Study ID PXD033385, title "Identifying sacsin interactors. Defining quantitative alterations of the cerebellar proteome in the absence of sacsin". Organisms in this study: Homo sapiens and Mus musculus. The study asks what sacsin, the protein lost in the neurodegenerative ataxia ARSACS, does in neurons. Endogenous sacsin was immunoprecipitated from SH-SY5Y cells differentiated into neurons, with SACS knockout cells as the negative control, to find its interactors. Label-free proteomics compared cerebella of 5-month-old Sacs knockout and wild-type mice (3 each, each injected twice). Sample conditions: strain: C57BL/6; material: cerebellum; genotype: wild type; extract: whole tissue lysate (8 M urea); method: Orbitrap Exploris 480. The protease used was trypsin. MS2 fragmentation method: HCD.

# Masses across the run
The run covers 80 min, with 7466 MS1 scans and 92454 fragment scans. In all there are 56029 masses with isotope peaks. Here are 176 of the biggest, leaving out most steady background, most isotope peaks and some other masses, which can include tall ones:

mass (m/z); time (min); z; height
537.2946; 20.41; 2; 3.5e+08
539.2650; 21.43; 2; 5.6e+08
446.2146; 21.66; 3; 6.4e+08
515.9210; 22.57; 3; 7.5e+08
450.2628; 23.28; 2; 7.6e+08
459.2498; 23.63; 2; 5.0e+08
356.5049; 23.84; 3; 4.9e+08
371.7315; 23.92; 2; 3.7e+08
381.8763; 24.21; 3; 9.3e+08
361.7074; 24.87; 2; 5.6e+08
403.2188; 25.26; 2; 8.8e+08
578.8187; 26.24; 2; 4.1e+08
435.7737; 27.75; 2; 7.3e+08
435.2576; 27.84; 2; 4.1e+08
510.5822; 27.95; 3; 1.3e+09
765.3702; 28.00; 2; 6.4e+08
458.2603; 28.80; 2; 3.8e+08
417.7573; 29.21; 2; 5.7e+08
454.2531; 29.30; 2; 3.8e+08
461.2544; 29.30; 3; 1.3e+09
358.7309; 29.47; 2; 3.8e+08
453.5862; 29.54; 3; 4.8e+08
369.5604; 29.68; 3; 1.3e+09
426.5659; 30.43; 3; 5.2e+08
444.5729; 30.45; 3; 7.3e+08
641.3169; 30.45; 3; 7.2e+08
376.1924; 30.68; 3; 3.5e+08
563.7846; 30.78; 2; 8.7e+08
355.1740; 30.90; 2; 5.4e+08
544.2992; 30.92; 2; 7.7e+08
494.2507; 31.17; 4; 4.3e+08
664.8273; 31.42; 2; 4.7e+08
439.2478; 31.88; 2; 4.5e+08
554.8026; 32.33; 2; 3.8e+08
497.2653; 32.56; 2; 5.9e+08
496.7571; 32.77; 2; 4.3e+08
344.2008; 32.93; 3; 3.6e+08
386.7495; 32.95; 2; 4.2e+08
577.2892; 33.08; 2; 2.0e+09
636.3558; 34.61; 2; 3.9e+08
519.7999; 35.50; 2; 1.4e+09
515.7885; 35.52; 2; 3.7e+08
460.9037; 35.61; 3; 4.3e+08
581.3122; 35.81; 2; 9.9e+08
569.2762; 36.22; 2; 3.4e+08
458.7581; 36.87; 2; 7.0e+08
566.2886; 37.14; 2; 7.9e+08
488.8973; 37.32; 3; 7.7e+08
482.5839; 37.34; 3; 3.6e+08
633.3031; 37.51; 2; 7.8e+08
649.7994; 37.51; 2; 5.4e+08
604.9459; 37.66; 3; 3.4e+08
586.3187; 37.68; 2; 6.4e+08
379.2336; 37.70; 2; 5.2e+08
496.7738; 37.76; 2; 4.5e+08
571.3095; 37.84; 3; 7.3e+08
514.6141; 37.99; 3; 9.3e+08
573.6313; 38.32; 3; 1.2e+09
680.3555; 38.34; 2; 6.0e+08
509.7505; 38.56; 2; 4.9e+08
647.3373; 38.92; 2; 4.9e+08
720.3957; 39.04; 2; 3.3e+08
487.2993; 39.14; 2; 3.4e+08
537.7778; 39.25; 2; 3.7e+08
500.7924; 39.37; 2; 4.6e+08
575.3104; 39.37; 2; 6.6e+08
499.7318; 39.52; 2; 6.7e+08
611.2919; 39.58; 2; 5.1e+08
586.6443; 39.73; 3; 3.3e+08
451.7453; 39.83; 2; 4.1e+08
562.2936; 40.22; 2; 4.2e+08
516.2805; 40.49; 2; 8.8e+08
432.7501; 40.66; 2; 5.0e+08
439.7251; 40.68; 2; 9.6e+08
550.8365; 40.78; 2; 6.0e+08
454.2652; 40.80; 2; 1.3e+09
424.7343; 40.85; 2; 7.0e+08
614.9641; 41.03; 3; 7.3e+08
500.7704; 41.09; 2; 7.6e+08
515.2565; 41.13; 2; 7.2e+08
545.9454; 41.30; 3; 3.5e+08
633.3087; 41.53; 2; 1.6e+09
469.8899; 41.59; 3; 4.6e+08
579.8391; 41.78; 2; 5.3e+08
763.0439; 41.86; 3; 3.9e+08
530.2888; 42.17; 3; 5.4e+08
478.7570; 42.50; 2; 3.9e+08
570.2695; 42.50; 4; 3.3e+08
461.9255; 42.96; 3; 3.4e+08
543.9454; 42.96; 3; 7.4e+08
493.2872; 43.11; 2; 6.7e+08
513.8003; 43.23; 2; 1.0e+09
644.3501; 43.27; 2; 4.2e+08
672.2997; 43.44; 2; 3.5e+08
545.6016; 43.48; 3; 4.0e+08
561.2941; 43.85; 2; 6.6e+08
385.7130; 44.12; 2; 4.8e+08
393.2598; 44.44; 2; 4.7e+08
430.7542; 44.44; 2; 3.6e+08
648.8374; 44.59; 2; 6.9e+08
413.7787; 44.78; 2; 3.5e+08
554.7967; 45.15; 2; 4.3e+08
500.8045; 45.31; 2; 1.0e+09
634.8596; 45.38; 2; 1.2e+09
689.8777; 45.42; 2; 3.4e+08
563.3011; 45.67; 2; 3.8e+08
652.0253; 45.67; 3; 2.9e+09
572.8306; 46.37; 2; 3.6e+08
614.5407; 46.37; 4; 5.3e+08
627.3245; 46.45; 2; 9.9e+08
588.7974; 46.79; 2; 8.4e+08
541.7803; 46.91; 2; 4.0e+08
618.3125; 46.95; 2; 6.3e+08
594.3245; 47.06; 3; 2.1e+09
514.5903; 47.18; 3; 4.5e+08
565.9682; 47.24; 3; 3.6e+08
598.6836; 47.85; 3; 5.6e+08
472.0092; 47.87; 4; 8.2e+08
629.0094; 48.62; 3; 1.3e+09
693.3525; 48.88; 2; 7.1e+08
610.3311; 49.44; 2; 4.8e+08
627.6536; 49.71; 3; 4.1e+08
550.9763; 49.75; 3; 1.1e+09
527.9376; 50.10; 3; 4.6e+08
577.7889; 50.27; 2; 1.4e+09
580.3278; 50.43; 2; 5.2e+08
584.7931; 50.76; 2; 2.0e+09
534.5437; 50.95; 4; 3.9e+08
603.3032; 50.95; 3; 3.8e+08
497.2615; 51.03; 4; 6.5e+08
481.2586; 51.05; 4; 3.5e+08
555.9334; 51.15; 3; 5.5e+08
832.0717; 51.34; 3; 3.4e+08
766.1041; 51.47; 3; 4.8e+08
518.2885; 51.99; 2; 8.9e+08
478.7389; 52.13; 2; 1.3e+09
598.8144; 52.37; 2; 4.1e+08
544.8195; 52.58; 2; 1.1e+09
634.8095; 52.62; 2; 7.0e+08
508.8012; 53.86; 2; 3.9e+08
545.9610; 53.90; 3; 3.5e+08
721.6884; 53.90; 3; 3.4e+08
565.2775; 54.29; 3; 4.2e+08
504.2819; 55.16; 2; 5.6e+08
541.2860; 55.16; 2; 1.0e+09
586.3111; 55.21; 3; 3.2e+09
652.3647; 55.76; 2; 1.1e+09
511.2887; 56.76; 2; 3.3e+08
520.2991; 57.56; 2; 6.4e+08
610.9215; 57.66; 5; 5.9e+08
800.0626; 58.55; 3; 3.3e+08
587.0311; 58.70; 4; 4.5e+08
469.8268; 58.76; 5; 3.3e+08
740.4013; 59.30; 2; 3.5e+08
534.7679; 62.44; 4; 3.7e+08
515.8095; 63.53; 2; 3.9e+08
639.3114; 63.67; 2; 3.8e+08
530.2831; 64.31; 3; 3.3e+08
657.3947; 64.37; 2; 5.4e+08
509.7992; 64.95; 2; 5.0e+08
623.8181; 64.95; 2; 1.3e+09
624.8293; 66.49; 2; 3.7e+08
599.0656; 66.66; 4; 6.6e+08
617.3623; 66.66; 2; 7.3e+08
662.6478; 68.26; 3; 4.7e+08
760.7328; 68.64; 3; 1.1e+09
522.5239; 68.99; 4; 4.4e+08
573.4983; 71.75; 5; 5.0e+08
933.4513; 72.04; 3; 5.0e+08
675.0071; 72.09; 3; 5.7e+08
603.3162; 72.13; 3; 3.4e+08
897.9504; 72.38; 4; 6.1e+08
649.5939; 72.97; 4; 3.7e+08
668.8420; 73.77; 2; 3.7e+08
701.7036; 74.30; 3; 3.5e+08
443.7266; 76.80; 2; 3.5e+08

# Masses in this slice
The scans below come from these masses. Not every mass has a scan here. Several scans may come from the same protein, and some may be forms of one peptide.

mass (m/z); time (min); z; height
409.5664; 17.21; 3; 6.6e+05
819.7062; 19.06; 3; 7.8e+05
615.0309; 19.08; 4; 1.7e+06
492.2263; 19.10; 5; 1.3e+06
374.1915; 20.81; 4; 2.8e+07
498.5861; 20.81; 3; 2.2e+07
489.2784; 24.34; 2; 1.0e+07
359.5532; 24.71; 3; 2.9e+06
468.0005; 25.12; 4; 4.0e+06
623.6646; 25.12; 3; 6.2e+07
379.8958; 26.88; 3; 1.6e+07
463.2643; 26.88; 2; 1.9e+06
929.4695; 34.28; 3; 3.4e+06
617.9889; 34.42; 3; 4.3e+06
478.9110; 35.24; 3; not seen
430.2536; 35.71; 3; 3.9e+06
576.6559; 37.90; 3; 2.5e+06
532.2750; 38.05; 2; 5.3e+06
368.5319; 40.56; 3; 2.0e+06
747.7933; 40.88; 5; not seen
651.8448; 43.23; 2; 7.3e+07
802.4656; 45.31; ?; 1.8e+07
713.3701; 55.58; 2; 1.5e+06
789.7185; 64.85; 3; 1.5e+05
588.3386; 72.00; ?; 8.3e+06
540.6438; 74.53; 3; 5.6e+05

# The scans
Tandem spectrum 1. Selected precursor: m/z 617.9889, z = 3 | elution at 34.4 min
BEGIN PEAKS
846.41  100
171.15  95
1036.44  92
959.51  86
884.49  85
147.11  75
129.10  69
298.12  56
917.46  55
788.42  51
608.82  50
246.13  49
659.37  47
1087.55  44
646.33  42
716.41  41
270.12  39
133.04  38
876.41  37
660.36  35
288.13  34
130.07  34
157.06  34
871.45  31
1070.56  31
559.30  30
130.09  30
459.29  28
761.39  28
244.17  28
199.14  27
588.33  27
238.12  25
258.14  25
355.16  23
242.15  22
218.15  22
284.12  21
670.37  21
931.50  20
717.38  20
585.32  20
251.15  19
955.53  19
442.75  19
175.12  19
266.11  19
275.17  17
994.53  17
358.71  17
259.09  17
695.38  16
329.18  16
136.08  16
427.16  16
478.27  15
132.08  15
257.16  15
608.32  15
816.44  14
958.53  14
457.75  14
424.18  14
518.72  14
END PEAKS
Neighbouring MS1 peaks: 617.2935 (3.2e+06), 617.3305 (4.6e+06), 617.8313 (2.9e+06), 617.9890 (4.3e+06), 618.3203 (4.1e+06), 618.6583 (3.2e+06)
Fragment annotation:
  129.10 y1-H2O+
  130.09 y1-NH3+
  147.11 y1+
  242.15 AGL internal
  266.11 b3-H2O+
  284.12 b3+
  329.18 SAGL internal
  355.16 b4+
  358.71 y7++
  424.18 b5-H2O+
  442.75 y9++
  478.27 y10++
  585.32 y12++
  670.37 y14++
  716.41 y7+
  884.49 y9+
  955.53 y10+
  1070.56 y11+
Leading candidate: [-17.0265]-QTAASAGLVDAPAPSAASRK [highly likely]
From: Synapsin-2 (Syn2, Q64332)

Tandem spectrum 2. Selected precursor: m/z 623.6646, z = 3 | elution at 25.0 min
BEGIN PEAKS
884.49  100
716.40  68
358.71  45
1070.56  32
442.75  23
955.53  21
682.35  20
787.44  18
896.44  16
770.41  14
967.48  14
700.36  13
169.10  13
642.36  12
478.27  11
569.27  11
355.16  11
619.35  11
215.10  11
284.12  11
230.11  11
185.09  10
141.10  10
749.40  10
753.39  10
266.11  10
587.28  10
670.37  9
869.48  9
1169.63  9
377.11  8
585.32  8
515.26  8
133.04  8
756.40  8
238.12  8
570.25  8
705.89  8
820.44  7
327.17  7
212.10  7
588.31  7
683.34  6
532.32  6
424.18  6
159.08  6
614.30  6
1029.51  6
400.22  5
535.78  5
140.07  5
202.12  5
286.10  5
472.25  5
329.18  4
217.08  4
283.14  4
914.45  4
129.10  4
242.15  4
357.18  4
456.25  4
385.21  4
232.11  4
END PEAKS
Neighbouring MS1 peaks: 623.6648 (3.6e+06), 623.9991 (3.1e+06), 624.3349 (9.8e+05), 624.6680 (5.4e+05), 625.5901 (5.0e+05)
Relative to scan 1, the neutral mass is about 17.03 Da heavier. Shared peaks include that scan's y7++, y9+, y9++, y10+, y10++, y11+, y12++ and y14++.
Fragment annotation:
  129.10 y1-H2O+
  141.10 AP-CO internal
  159.08 AS internal
  169.10 AP internal
  185.09 PS internal
  202.12 a2+
  212.10 b2-H2O+
  215.10 VD internal
  230.11 b2+
  242.15 AGL internal
  283.14 b3-H2O+
  284.12 b3-NH3+
  327.17 APSA internal
  329.18 SAGL internal
  355.16 b4-NH3+
  358.71 y7++
  385.21 GLVD internal
  442.75 y9++
  478.27 y10++
  532.32 y5+
  535.78 y11++
  569.27 b7-H2O+
  570.25 b7-NH3+
  585.32 y12++
  587.28 b7+
  619.35 y6+
  670.37 y14++
  682.35 b8-H2O+
  700.36 b8+
  705.89 y15++
  716.40 y7+
  749.40 y16++
  770.41 y8-NH3+
  787.44 y8+
  820.44 y18++
  884.49 y9+
  896.44 b10-H2O+
  914.45 b10+
  955.53 y10+
  967.48 b11-H2O+
  1070.56 y11+
  1169.63 y12+
Leading candidate: QTAASAGLVDAPAPSAASRK [almost certain]
From: Synapsin-2 (Syn2, Q64332)

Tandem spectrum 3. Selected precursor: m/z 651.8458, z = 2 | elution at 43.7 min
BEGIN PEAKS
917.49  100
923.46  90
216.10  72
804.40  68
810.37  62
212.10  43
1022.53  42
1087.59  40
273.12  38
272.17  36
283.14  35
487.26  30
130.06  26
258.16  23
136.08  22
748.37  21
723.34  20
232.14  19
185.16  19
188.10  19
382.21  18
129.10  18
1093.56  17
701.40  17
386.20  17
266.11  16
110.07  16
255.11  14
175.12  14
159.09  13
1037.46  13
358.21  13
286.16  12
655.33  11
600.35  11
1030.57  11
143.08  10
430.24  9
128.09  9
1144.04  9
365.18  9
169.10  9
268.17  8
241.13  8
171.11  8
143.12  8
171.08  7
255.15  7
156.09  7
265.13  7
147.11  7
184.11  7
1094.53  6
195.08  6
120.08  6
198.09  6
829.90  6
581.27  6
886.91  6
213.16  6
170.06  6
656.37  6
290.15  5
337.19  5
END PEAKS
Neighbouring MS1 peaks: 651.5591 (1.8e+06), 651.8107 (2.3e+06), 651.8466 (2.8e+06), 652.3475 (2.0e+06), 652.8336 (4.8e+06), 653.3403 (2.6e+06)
Fragment annotation: no assignments
Leading candidate: none found

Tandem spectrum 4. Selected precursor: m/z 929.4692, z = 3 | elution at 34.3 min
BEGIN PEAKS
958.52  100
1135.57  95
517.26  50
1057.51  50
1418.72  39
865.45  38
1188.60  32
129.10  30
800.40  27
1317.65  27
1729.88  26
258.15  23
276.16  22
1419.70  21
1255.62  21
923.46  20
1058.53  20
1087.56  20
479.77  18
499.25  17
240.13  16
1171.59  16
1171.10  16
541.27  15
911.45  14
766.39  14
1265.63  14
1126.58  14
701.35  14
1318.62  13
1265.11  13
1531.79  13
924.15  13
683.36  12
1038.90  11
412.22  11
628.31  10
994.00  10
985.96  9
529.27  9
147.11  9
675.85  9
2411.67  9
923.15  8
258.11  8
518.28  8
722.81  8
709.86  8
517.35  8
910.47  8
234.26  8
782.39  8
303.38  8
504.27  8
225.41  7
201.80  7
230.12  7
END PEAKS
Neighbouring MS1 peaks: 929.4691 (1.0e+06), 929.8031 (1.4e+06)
Fragment annotation:
  129.10 y1-H2O+
  147.11 y1+
  230.12 QT internal
  240.13 b2-H2O+
  258.11 QE internal
  258.15 b2+
  276.16 y2+
  412.22 PSVQ internal
  479.77 y8++
  499.25 b5-H2O+
  504.27 y4+
  517.26 b5+
  529.27 b10++
  628.31 b12++
  675.85 b13-H2O++
  701.35 b7+
  709.86 y12++
  766.39 y13++
  800.40 b8+
  865.45 y15++
  910.47 b9-H2O+
  911.45 b9-NH3+
  923.46 prec-H2O+++
  958.52 y8+
  994.00 y17++
  1057.51 b10+
  1087.56 y9+
  1126.58 y20-H2O++
  1135.57 y20++
  1171.10 y21++
  1171.59 y10-NH3+
  1188.60 y10+
  1255.62 b12+
  1265.11 y23++
  1317.65 y11+
  1418.72 y12+
  1531.79 y13+
  1729.88 y15+
Leading candidate: KETSAPSVQEPTLTETEPQTKLDEK [almost certain]
From: Microtubule-associated protein 2 (Map2, P20357)

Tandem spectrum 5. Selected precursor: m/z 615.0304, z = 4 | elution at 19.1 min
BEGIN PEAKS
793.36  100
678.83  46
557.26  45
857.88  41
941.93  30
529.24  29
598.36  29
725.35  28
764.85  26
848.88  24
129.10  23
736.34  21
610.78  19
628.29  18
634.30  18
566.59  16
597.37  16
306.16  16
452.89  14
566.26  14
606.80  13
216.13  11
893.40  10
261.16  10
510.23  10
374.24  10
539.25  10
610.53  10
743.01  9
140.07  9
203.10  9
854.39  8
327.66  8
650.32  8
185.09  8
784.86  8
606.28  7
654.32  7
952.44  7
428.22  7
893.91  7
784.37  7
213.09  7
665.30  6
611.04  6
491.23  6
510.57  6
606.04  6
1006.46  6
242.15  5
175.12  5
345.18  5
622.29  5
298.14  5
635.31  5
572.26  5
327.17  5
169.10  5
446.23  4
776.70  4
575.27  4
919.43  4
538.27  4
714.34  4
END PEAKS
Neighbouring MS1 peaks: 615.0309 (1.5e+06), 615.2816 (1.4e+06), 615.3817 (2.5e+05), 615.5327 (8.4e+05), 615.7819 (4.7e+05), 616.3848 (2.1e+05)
Fragment annotation:
  169.10 PA internal
  175.12 y1+
  203.10 a2+
  213.09 b2-H2O+
  216.13 SK internal
  298.14 EPA internal
  306.16 y2+
  327.66 b6-H2O++
  345.18 SKE internal
  428.22 b4-H2O+
  446.23 b4+
  452.89 y12+++
  491.23 y13+++
  510.23 y14+++
  529.24 y15+++
  538.27 y9++
  557.26 b5-H2O+
  572.26 y16+++
  575.27 b5+
  606.80 y10++
  610.53 prec-H2O++++
  610.78 prec-NH3++++
  628.29 y18+++
  634.30 y5+
  650.32 y11++
  654.32 b6-H2O+
  678.83 y12++
  725.35 b7-H2O+
  736.34 y13++
  743.01 y21+++
  764.85 y14++
  776.70 y22+++
  793.36 y15++
  848.88 y16-H2O++
  854.39 b8-H2O+
  857.88 y16++
  893.40 y17++
  919.43 y8+
  941.93 y18++
Leading candidate: ETSKEPAEGGDGSHRLGDAQEMR [almost certain]
From: Synaptic vesicle membrane protein VAT-1 homolog-like (Vat1l, Q80TB8)

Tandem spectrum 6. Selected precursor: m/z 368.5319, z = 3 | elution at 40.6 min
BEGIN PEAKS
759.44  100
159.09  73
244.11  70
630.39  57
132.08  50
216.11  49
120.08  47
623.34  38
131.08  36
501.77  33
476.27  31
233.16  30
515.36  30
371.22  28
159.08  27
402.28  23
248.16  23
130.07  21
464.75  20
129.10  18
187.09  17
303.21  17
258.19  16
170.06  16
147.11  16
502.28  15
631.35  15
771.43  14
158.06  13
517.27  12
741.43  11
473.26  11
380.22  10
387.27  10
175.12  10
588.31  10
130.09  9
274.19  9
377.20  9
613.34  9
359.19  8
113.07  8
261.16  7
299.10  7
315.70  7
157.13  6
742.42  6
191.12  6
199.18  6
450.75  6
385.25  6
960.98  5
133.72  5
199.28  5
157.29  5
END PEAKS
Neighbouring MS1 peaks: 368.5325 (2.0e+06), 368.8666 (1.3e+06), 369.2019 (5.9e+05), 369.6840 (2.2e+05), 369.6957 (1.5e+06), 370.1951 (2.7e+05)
Fragment annotation:
  129.10 y1-H2O+
  130.09 y1-NH3+
  131.08 a2+
  147.11 y1+
  159.08 b2+
  159.09 imm. W
  216.11 GW-CO internal
  244.11 GW internal
  258.19 y4++
  303.21 y2+
  315.70 y5++
  371.22 y6-H2O++
  380.22 y6++
  385.25 y3-NH3+
  402.28 y3+
  464.75 y7-NH3++
  473.26 y7++
  501.77 y8++
  515.36 y4+
  630.39 y5+
  741.43 y6-H2O+
  759.44 y6+
Leading candidate: TGWEDLVRK [almost certain]
From: Nuclear receptor coactivator 1 (Ncoa1, P70365)

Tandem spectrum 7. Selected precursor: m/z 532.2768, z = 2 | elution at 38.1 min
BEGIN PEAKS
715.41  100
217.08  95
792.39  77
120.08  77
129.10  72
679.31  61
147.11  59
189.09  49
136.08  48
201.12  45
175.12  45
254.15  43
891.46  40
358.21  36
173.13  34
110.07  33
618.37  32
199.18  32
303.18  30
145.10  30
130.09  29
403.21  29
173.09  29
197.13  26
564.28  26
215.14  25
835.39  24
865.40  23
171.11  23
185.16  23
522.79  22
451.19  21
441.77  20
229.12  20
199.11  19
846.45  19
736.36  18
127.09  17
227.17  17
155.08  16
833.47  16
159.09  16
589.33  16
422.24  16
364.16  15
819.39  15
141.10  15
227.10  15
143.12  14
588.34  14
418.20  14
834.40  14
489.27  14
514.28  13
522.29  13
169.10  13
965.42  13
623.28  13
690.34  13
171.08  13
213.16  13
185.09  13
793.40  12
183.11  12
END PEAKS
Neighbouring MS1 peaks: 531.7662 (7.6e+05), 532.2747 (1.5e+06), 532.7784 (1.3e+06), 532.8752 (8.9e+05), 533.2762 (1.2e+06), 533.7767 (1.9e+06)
Fragment annotation:
  129.10 y1-H2O+
  130.09 y1-NH3+
  145.10 a2+
  147.11 y1+
  155.08 b2-H2O+
  173.09 b2+
  254.15 b3-H2O+
  364.16 y3+
  451.19 y4+
  564.28 y5+
  679.31 y6+
  792.39 y7+
  891.46 y8+
Leading candidate: ATVLDLSCNK [almost certain]
From: Leucine-rich repeat-containing protein 59 (Lrrc59, Q922Q8)

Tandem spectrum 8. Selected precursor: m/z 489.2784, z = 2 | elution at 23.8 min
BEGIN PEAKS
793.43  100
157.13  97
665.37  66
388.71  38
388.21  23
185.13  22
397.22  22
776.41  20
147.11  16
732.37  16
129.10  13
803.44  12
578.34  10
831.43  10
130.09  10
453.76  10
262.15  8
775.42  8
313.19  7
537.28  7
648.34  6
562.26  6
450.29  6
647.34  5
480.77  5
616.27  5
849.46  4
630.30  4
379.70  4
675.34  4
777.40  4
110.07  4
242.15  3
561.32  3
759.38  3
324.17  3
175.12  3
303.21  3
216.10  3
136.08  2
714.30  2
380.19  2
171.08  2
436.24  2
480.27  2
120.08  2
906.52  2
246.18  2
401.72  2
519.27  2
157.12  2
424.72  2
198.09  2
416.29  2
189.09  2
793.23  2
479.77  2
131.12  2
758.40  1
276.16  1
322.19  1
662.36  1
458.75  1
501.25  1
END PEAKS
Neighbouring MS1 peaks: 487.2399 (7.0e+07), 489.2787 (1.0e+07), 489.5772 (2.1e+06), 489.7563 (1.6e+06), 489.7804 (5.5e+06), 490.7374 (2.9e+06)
Fragment annotation:
  120.08 imm. F
  129.10 y1-H2O+
  130.09 y1-NH3+
  147.11 y1+
  157.13 a2+
  185.13 b2+
  198.09 QS-H2O internal
  216.10 QS internal
  242.15 IQ internal
  303.21 y2+
  313.19 b3+
  388.21 y6-H2O++
  388.71 y6-NH3++
  397.22 y6++
  450.29 y3+
  453.76 y7++
  480.27 prec-H2O++
  480.77 prec-NH3++
  561.32 y4-NH3+
  578.34 y4+
  648.34 y5-NH3+
  665.37 y5+
  675.34 b6+
  775.42 y6-H2O+
  776.41 y6-NH3+
  793.43 y6+
  906.52 y7+
Leading candidate: AIQSQFRK [almost certain]
From: Calmodulin regulator protein PCP4 (Pcp4, P63054)

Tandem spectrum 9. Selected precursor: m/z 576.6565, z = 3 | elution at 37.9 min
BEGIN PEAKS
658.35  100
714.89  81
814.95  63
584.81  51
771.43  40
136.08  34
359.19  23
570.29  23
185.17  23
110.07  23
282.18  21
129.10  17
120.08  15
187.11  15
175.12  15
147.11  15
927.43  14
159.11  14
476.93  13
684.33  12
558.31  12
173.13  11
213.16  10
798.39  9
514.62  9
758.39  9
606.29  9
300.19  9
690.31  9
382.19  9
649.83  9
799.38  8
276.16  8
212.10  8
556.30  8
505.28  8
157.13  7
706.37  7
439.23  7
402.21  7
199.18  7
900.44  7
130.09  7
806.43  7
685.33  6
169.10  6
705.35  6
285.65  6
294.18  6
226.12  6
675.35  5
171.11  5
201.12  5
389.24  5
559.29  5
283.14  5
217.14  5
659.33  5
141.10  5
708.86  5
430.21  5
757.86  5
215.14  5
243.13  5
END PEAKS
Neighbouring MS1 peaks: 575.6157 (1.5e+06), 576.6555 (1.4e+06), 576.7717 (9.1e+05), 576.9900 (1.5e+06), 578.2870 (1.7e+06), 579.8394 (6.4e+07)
Fragment annotation:
  110.07 imm. H
  120.08 imm. F
  159.11 a2+
  169.10 b2-H2O+
  173.13 SI-CO internal
  175.12 y1+
  187.11 b2+
  201.12 SI internal
  215.14 TL internal
  282.18 b3-H2O+
  300.19 b3+
  476.93 y12+++
  514.62 y13+++
  556.30 y9++
  584.81 y10++
  649.83 y11-NH3++
  658.35 y11++
  714.89 y12++
  771.43 y13++
  806.43 y14-NH3++
  814.95 y14++
Leading candidate: VSILFGHENRVSTLR [almost certain]
From: Guanine nucleotide-binding protein subunit beta-5 (Gnb5, P62881)
Likely interfering peptide: LMHLTSDELNPNPDK/3 at m/z 575.28, with y1+ 147.11, y3+ 359.19, b3+ 382.19, y5+ 570.29, y6+ 684.33, b7+ 798.39, b8+ 927.43

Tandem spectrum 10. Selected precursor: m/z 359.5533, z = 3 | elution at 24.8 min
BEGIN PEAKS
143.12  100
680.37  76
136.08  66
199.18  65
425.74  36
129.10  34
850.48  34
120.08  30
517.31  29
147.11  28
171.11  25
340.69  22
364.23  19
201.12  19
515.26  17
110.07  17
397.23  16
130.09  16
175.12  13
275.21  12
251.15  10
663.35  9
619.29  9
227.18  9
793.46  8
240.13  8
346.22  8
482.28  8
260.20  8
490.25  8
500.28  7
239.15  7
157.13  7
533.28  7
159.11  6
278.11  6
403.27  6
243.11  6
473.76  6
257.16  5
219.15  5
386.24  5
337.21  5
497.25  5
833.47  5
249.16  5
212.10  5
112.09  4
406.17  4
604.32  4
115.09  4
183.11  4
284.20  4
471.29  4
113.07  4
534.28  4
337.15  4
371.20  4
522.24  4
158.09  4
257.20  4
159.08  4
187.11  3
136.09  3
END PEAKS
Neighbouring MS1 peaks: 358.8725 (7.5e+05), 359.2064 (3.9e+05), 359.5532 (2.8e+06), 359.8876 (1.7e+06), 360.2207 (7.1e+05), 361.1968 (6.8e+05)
Fragment annotation:
  129.10 y1-H2O+
  130.09 y1-NH3+
  136.08 imm. Y
  143.12 IG-CO internal
  147.11 y1+
  171.11 IG internal
  199.18 a2+
  227.18 b2+
  243.11 NQ internal
  257.16 QK internal
  257.20 y2-H2O+
  275.21 y2+
  278.11 YN internal
  284.20 b3+
  340.69 y5++
  386.24 y3-NH3+
  397.23 y6++
  403.27 y3+
  406.17 YNQ internal
  425.74 y7++
  482.28 y8++
  500.28 y4-NH3+
  517.31 y4+
  663.35 y5-NH3+
  680.37 y5+
  793.46 y6+
  850.48 y7+
Leading candidate: LIGLYNQKK [almost certain]
From: Synaptic vesicle membrane protein VAT-1 homolog-like (Vat1l, Q80TB8)

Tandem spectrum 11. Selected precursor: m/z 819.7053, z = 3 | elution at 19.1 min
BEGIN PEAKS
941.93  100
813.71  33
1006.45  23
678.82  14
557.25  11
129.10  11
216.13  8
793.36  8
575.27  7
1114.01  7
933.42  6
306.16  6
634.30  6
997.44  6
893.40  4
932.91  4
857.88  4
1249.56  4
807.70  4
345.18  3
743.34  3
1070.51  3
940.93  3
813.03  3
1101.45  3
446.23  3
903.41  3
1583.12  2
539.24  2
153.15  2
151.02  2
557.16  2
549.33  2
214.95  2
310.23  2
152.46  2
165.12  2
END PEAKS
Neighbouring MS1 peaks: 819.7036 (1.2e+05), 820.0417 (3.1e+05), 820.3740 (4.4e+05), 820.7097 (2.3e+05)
The same neutral mass as scan 5, at another charge and at about the same time. Recurring here: that scan's b5+, y2+, y5+, y12++, y15++, y16++, y17++ and y18++.
Fragment annotation:
  216.13 SK internal
  306.16 y2+
  345.18 SKE internal
  446.23 b4+
  557.25 b5-H2O+
  575.27 b5+
  634.30 y5+
  678.82 y12++
  793.36 y15++
  813.71 prec-H2O+++
  857.88 y16++
  893.40 y17++
  903.41 b18-H2O++
  932.91 y18-H2O++
  933.42 y18-NH3++
  941.93 y18++
  997.44 y19-H2O++
  1006.45 y19++
  1070.51 y20++
  1101.45 b11+
  1114.01 y21++
Leading candidate: ETSKEPAEGGDGSHRLGDAQEMR [highly likely]
From: Synaptic vesicle membrane protein VAT-1 homolog-like (Vat1l, Q80TB8)

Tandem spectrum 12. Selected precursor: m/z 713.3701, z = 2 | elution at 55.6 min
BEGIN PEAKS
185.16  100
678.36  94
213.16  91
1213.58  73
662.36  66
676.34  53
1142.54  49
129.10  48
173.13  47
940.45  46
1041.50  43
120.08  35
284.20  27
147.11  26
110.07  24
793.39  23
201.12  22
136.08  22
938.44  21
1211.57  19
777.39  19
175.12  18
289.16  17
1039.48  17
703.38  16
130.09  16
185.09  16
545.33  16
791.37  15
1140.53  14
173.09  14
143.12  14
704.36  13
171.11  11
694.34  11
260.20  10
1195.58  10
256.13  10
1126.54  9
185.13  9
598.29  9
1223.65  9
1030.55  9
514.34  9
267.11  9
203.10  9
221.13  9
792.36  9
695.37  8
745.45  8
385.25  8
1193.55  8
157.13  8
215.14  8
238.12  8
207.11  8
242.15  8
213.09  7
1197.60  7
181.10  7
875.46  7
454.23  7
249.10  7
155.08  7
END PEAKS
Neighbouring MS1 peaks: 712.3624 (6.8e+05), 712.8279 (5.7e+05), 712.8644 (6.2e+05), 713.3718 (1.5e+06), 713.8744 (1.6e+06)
Fragment annotation:
  120.08 imm. F
  136.08 imm. Y
  143.12 LG-CO internal
  155.08 AT-H2O internal
  171.11 LG internal
  173.09 AT internal
  175.12 y1+
  185.09 TT-H2O internal
  185.16 a2+
  203.10 TT internal
  213.16 b2+
  284.20 b3+
  289.16 y3+
  385.25 b4+
  598.29 y11-H2O++
  678.36 y6+
  704.36 prec-H2O++
  793.39 y7+
  940.45 y8+
  1041.50 y9+
  1142.54 y10+
  1195.58 y11-H2O+
  1213.58 y11+
Leading candidate: VLATTFDP[+15.9949]YLGGR [more likely than not]
From: Heat shock 70 kDa protein 4L (Hspa4l, P48722), if the peptide is right

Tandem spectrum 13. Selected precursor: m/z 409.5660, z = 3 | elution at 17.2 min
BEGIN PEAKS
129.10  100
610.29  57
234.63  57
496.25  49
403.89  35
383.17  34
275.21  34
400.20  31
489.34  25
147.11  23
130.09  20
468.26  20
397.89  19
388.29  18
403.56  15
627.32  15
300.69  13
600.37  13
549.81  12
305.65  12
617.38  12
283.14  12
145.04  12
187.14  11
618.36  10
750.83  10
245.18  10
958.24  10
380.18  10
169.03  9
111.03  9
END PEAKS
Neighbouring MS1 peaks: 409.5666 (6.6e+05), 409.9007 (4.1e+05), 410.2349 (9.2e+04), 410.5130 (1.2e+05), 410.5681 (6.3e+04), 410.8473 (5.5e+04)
Fragment annotation:
  129.10 y1-H2O+
  130.09 y1-NH3+
  147.11 y1+
  245.18 y4++
  275.21 y2+
  300.69 y5-NH3++
  305.65 b5++
  383.17 b3+
  388.29 y3+
  403.56 prec-H2O+++
  403.89 prec-NH3+++
  468.26 a4+
  489.34 y4+
  496.25 b4+
  600.37 y5-NH3+
  610.29 b5+
Leading candidate: [-17.0265]-QDRLNQTLKK [about even]; alternatively [-17.0265]-QDRINQTIKK [about even]
These differ only by I and L, which have the same mass.
From: Heat shock 70 kDa protein 4L (Hspa4l, P48722)

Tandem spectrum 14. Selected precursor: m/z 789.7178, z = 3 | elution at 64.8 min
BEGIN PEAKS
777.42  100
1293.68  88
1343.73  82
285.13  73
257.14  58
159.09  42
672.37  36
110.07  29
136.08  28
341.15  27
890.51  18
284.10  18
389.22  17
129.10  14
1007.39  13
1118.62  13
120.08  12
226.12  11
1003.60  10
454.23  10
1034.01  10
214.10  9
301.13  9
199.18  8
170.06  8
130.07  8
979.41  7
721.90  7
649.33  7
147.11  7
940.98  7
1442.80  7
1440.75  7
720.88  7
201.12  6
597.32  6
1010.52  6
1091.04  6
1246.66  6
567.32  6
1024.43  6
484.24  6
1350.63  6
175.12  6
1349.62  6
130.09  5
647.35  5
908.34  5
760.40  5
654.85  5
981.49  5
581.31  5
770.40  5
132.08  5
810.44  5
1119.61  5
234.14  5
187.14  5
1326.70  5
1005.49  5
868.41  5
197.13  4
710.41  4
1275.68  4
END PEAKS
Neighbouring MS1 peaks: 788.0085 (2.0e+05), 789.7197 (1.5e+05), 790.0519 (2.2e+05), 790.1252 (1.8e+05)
Fragment annotation:
  129.10 y1-H2O+
  130.09 y1-NH3+
  136.08 imm. Y
  147.11 y1+
  159.09 imm. W
  197.13 VP internal
  226.12 PQ internal
  284.10 b2-NH3+
  301.13 b2+
  341.15 PQD internal
  389.22 y6++
  454.23 PQDL internal
  567.32 PQDLL internal
  581.31 y4+
  672.37 y11++
  721.90 y12++
  760.40 y6-NH3+
  777.42 y6+
  890.51 y7+
  940.98 y16++
  1003.60 y8+
  1005.49 y17++
  1007.39 b9-NH3+
  1034.01 y18++
  1091.04 y19++
  1118.62 y9+
  1246.66 y10+
  1326.70 y11-NH3+
  1343.73 y11+
  1442.80 y12+
Leading candidate: WNGEGSMYVPQDLLPVYRDK [almost certain]
From: Pyridoxal kinase (Pdxk, Q8K183)
Likely interfering peptide: HFPSVNWLISYSK/2 at m/z 789.41, with y2+ 234.14, b2+ 285.13, y4+ 484.24, y5+ 597.32, y6+ 710.41, b7+ 868.41, b8+ 981.49, y11+ 1293.68, y12+ 1440.75

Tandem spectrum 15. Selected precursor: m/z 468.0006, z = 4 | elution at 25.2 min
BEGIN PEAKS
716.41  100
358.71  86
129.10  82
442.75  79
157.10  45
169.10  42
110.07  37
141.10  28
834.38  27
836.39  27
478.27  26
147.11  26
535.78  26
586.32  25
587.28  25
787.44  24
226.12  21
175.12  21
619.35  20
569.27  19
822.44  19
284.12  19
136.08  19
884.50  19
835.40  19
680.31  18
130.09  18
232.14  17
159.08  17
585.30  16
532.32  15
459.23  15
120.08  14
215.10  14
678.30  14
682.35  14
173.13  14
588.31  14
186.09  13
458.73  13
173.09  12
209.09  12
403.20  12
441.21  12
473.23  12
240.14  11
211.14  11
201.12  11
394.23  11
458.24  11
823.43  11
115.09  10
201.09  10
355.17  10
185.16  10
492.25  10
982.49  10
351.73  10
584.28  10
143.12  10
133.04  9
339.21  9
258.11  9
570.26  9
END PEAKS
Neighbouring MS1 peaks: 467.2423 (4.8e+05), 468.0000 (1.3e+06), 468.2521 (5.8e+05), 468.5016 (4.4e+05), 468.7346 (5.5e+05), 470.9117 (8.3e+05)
Same neutral mass as scan 2, in a different charge state and at about the same time. The peaks in common include that scan's y6+, y7+, y7++, y8+, y9+, y9++, y10++ and y11++.
Fragment annotation:
  129.10 y1-H2O+
  130.09 y1-NH3+
  141.10 AP-CO internal
  147.11 y1+
  159.08 AS internal
  169.10 AP internal
  173.09 TA internal
  215.10 VD internal
  240.14 APA internal
  284.12 b3-NH3+
  355.17 b4-NH3+
  358.71 y7++
  394.23 y8++
  441.21 b5-H2O+
  442.75 y9++
  478.27 y10++
  532.32 y5+
  535.78 y11++
  569.27 b7-H2O+
  570.26 b7-NH3+
  587.28 b7+
  619.35 y6+
  682.35 b8-H2O+
  716.41 y7+
  787.44 y8+
  884.50 y9+
Leading candidate: QTAASAGLVDAPAPSAASRK [almost certain]
From: Synapsin-2 (Syn2, Q64332)

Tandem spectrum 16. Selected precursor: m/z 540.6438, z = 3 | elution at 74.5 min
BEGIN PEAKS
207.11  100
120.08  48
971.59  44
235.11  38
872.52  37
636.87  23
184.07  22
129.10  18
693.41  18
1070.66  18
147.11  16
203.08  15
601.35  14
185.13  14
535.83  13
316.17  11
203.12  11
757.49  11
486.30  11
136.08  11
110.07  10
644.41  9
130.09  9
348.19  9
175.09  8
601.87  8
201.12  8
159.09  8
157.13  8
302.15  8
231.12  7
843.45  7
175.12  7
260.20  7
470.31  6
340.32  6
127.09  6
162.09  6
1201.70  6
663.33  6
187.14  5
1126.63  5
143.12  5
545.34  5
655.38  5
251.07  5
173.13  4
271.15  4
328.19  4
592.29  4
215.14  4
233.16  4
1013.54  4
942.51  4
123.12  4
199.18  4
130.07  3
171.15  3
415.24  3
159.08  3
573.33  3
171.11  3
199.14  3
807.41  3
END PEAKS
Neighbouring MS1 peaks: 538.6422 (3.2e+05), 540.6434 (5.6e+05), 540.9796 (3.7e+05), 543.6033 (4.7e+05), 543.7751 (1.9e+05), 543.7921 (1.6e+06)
Fragment annotation:
  120.08 imm. F
  129.10 y1-H2O+
  130.09 y1-NH3+
  147.11 y1+
  157.13 LA-CO internal
  171.15 VV-CO internal
  175.09 AM-CO internal
  185.13 LA internal
  199.14 VV internal
  203.08 AM internal
  203.12 MV-CO internal
  207.11 a2+
  231.12 MV internal
  235.11 b2+
  260.20 y2+
  302.15 AMV internal
  316.17 LAM internal
  328.19 VDI internal
  348.19 b3+
  415.24 LAMV internal
  486.30 y8++
  535.83 y9++
  545.34 y4+
  601.35 y10++
  636.87 y11++
  644.41 y5+
  693.41 y12++
  757.49 y6+
  872.52 y7+
  971.59 y8+
  1070.66 y9+
  1201.70 y10+
Leading candidate: SFLAMVVDIVRELK [almost certain]
From: Pyridoxal kinase (Pdxk, Q8K183)

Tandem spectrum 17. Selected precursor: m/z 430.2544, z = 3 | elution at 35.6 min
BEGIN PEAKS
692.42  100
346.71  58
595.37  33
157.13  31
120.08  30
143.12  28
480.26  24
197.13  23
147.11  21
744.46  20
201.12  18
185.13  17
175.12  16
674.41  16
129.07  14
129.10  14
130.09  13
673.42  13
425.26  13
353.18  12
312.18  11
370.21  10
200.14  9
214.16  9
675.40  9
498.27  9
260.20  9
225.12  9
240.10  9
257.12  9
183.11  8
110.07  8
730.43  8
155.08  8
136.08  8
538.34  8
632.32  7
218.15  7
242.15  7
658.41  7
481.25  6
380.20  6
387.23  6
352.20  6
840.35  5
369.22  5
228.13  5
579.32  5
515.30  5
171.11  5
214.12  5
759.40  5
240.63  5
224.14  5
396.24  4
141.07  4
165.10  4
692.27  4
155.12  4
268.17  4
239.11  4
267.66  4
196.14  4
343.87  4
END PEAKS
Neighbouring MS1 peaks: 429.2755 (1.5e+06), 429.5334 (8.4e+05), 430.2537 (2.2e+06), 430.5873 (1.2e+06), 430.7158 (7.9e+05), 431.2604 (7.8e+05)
Fragment annotation:
  110.07 imm. H
  143.12 GL-CO internal
  155.08 PG internal
  171.11 GL internal
  175.12 y1+
  197.13 VP internal
  200.14 QV-CO internal
  214.16 a2+
  224.14 b2-H2O+
  225.12 b2-NH3+
  228.13 QV internal
  242.15 b2+
  257.12 QQ internal
  268.17 PGL internal
  312.18 y2+
  346.71 y6++
  352.20 b3-H2O+
  353.18 b3-NH3+
  370.21 b3+
  425.26 y3+
  480.26 b4-H2O+
  498.27 b4+
  538.34 y4+
  579.32 b5-H2O+
  595.37 y5+
  692.42 y6+
Leading candidate: QLQQVPGLLHR [almost certain]
From: Tubulin--tyrosine ligase-like protein 12 (Ttll12, Q3UDE2)

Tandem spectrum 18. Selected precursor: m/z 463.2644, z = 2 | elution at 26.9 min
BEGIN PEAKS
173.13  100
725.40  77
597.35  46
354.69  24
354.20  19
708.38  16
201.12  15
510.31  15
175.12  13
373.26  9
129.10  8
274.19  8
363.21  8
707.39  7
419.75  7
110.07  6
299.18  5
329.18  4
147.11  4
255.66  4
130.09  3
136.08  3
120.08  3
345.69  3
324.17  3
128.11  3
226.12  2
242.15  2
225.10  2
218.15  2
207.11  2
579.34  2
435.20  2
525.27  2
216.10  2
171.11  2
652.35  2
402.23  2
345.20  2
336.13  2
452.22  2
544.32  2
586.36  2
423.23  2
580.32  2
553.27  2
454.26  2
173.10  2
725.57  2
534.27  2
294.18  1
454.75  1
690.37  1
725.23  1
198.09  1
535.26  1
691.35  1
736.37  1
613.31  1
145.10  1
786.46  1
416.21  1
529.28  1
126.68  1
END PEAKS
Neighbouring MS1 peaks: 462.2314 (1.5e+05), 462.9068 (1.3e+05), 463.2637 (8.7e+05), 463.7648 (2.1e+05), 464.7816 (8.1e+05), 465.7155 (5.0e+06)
Fragment annotation:
  110.07 imm. H
  173.13 a2+
  175.12 y1+
  198.09 QS-H2O internal
  201.12 b2+
  216.10 QS internal
  225.10 SH internal
  242.15 IQ internal
  255.66 y4++
  274.19 y2+
  299.18 y5++
  324.17 SHV internal
  329.18 b3+
  354.20 y6-H2O++
  354.69 y6-NH3++
  363.21 y6++
  373.26 y3+
  416.21 b4+
  419.75 y7++
  423.23 SHVV internal
  452.22 QSHV internal
  454.26 prec-H2O++
  454.75 prec-NH3++
  510.31 y4+
  525.27 a5+
  535.26 b5-H2O+
  553.27 b5+
  579.34 y5-H2O+
  580.32 y5-NH3+
  597.35 y5+
  652.35 b6+
  707.39 y6-H2O+
  708.38 y6-NH3+
  725.40 y6+
Leading candidate: SIQSHVVR [almost certain]
From: Pyridoxal kinase (Pdxk, Q8K183)

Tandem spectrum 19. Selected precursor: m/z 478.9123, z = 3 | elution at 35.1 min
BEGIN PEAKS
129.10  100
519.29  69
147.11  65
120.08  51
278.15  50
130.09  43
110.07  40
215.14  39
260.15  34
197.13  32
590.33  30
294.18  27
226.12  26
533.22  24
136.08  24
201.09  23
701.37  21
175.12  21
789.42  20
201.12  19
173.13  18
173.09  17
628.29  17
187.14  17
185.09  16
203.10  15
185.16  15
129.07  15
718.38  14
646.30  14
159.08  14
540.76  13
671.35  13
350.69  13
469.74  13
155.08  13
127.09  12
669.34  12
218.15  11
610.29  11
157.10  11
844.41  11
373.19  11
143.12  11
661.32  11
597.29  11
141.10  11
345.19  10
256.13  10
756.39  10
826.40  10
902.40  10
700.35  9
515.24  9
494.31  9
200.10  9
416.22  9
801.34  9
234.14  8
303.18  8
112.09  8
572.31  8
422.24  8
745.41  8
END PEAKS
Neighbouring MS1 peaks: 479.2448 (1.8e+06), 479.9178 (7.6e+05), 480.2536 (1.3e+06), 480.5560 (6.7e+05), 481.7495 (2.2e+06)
Fragment annotation:
  120.08 imm. F
  129.10 y1-H2O+
  130.09 y1-NH3+
  147.11 y1+
  185.09 b2-H2O+
  203.10 b2+
  226.12 APG internal
  256.13 b3-H2O+
  260.15 y5++
  294.18 y2+
  373.19 PGAF internal
  422.24 y4+
  519.29 y5+
  533.22 b6+
  590.33 y6+
  628.29 b7-H2O+
  646.30 b7+
  701.37 y7-NH3+
  718.38 y7+
  789.42 y8+
Leading candidate: TTASGDLAQAPGAFK [almost certain]
From: a variant or close relative of Microtubule-associated protein 2 (Map2, P20357)

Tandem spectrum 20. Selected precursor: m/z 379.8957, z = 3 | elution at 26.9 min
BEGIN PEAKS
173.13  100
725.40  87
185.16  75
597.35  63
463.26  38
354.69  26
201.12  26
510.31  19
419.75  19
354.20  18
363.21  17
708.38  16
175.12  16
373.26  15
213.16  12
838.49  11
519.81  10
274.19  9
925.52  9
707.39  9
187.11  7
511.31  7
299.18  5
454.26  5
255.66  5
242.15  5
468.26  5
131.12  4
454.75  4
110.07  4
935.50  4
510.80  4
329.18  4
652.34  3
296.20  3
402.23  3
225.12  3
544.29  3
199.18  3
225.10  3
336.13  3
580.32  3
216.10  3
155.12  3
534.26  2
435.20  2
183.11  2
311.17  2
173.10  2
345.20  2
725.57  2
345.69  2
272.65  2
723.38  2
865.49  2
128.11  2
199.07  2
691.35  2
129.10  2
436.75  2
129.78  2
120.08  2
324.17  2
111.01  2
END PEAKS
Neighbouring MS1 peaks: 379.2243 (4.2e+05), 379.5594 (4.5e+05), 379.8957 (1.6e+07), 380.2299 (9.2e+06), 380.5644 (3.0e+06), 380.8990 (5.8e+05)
Compared with scan 18, the neutral mass is about 212.15 Da heavier. The two peak together, so the shorter may have broken off the longer in the ion source. Recurring here: scan 18's y3+, y4+, y4++, y5+, y5++, y6+, y6++ and y7++.
Fragment annotation:
  110.07 imm. H
  173.13 LS-CO internal
  175.12 y1+
  183.11 LS-H2O internal
  185.16 a2+
  201.12 LS internal
  213.16 b2+
  216.10 QS internal
  225.10 SH internal
  242.15 IQ internal
  255.66 y4++
  274.19 y2+
  299.18 y5++
  354.20 y6-H2O++
  354.69 y6-NH3++
  363.21 y6++
  373.26 y3+
  419.75 y7++
  454.26 y8-H2O++
  454.75 y8-NH3++
  463.26 y8++
  510.31 y4+
  510.80 y9-H2O++
  519.81 y9++
  580.32 y5-NH3+
  597.35 y5+
  707.39 y6-H2O+
  708.38 y6-NH3+
  725.40 y6+
  838.49 y7+
  925.52 y8+
Leading candidate: VLSIQSHVVR [almost certain]
From: Pyridoxal kinase (Pdxk, Q8K183)

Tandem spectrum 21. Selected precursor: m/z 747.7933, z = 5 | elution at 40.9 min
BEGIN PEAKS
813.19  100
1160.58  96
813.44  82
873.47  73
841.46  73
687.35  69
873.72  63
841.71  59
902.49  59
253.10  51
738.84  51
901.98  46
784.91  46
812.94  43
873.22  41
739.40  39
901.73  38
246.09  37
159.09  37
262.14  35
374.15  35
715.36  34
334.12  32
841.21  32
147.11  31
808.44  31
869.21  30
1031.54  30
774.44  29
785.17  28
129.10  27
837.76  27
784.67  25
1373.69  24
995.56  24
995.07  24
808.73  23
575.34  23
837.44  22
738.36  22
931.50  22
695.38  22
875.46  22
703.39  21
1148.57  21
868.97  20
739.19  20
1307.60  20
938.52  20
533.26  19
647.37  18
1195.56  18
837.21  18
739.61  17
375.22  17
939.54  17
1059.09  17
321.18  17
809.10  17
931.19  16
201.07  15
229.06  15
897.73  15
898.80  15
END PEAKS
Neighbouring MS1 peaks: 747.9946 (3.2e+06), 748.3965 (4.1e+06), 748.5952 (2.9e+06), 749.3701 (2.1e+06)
Fragment annotation:
  129.10 y1-H2O+
  147.11 y1+
  229.06 b2-NH3+
  246.09 b2+
  321.18 y3+
  374.15 b3+
  533.26 y5+
  687.35 b6+
  837.44 y23+++
  898.80 y25+++
  1148.57 y11+
  1373.69 y13+
Leading candidate: MNQLLSRTPALSPQRPLTTQQPQSGTLKEPDSSK [highly likely]
From: Synapsin-2 (Syn2, Q64332)

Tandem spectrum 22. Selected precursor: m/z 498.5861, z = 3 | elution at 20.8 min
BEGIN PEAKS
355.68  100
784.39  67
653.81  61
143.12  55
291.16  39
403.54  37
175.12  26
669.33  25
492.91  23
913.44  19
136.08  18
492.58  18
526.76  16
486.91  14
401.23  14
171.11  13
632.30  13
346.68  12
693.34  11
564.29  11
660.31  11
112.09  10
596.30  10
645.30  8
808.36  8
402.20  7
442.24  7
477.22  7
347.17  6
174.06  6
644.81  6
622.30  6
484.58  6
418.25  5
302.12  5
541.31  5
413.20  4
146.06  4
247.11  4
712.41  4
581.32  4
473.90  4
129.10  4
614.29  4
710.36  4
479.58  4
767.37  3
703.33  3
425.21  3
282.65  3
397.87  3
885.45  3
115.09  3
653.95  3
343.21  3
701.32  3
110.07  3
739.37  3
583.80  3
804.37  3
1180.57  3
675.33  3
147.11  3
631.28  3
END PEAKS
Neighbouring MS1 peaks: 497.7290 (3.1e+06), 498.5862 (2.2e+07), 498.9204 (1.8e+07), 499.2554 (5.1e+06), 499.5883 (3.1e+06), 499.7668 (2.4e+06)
Fragment annotation:
  112.09 imm. R-NH3
  136.08 imm. Y
  143.12 a2+
  171.11 b2+
  175.12 y1+
  282.65 y4-NH3++
  291.16 y4++
  346.68 y5-H2O++
  347.17 y5-NH3++
  355.68 y5++
  401.23 y3-NH3+
  403.54 y9+++
  413.20 y6++
  418.25 y3+
  425.21 b4-NH3+
  442.24 b4+
  477.22 y7++
  479.58 y11+++
  492.58 prec-H2O+++
  492.91 prec-NH3+++
  526.76 y8++
  541.31 b5+
  564.29 y4-NH3+
  581.32 y4+
  596.30 y9-NH3++
  653.81 y10-NH3++
  693.34 y5-NH3+
  710.36 y5+
  767.37 b7-NH3+
  784.39 b7+
  808.36 y6-NH3+
  913.44 b8+
Leading candidate: GLDRVQDEYSRR [almost certain]
From: Synaptic vesicle glycoprotein 2A (Sv2a, Q9JIS5)

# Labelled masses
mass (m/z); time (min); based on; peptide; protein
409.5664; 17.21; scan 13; [-17.0265]-QDRLNQTLKK (I or L uncertain); Hspa4l
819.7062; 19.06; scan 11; ETSKEPAEGGDGSHRLGDAQEMR; Vat1l
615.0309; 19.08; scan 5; ETSKEPAEGGDGSHRLGDAQEMR; Vat1l
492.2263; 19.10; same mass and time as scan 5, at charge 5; ETSKEPAEGGDGSHRLGDAQEMR; Vat1l
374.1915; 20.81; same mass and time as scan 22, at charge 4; GLDRVQDEYSRR; Sv2a
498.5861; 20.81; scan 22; GLDRVQDEYSRR; Sv2a
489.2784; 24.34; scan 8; AIQSQFRK; Pcp4
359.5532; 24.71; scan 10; LIGLYNQKK; Vat1l
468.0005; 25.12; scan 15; QTAASAGLVDAPAPSAASRK; Syn2
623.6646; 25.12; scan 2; QTAASAGLVDAPAPSAASRK; Syn2
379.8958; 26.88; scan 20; VLSIQSHVVR; Pdxk
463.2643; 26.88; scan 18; SIQSHVVR; Pdxk
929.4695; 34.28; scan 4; KETSAPSVQEPTLTETEPQTKLDEK; Map2
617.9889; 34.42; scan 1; [-17.0265]-QTAASAGLVDAPAPSAASRK; Syn2
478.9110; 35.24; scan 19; TTASGDLAQAPGAFK; a variant or close relative of Map2
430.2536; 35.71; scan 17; QLQQVPGLLHR; Ttll12
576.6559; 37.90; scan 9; VSILFGHENRVSTLR; Gnb5
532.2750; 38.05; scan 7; ATVLDLSCNK; Lrrc59
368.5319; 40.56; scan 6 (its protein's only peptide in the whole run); TGWEDLVRK; Ncoa1 (rests on one peptide)
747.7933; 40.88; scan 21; MNQLLSRTPALSPQRPLTTQQPQSGTLKEPDSSK; Syn2
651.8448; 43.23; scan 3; unassigned; -
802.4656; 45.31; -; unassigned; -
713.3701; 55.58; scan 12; VLATTFDP[+15.9949]YLGGR (uncertain); Hspa4l, if the peptide is right
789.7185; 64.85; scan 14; WNGEGSMYVPQDLLPVYRDK; Pdxk
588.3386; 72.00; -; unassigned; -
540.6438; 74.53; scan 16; SFLAMVVDIVRELK; Pdxk

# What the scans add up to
- Scans 1, 2, 15 and 21: 2 peptides of Synapsin-2 (Syn2, Q64332). These scans cover residues 94-113 and 415-448 of its 586 residues.
- Scans 4 and 19: 2 peptides of Microtubule-associated protein 2 (Map2, P20357) or of its close relatives.
- Scans 5, 10 and 11: 2 peptides of Synaptic vesicle membrane protein VAT-1 homolog-like (Vat1l, Q80TB8). These scans cover residues 19-41 and 336-344 of its 417 residues.
- Scans 14, 16, 18 and 20: 4 peptides of Pyridoxal kinase (Pdxk, Q8K183). These scans cover residues 7-16, 89-102 and 120-139 of its 312 residues.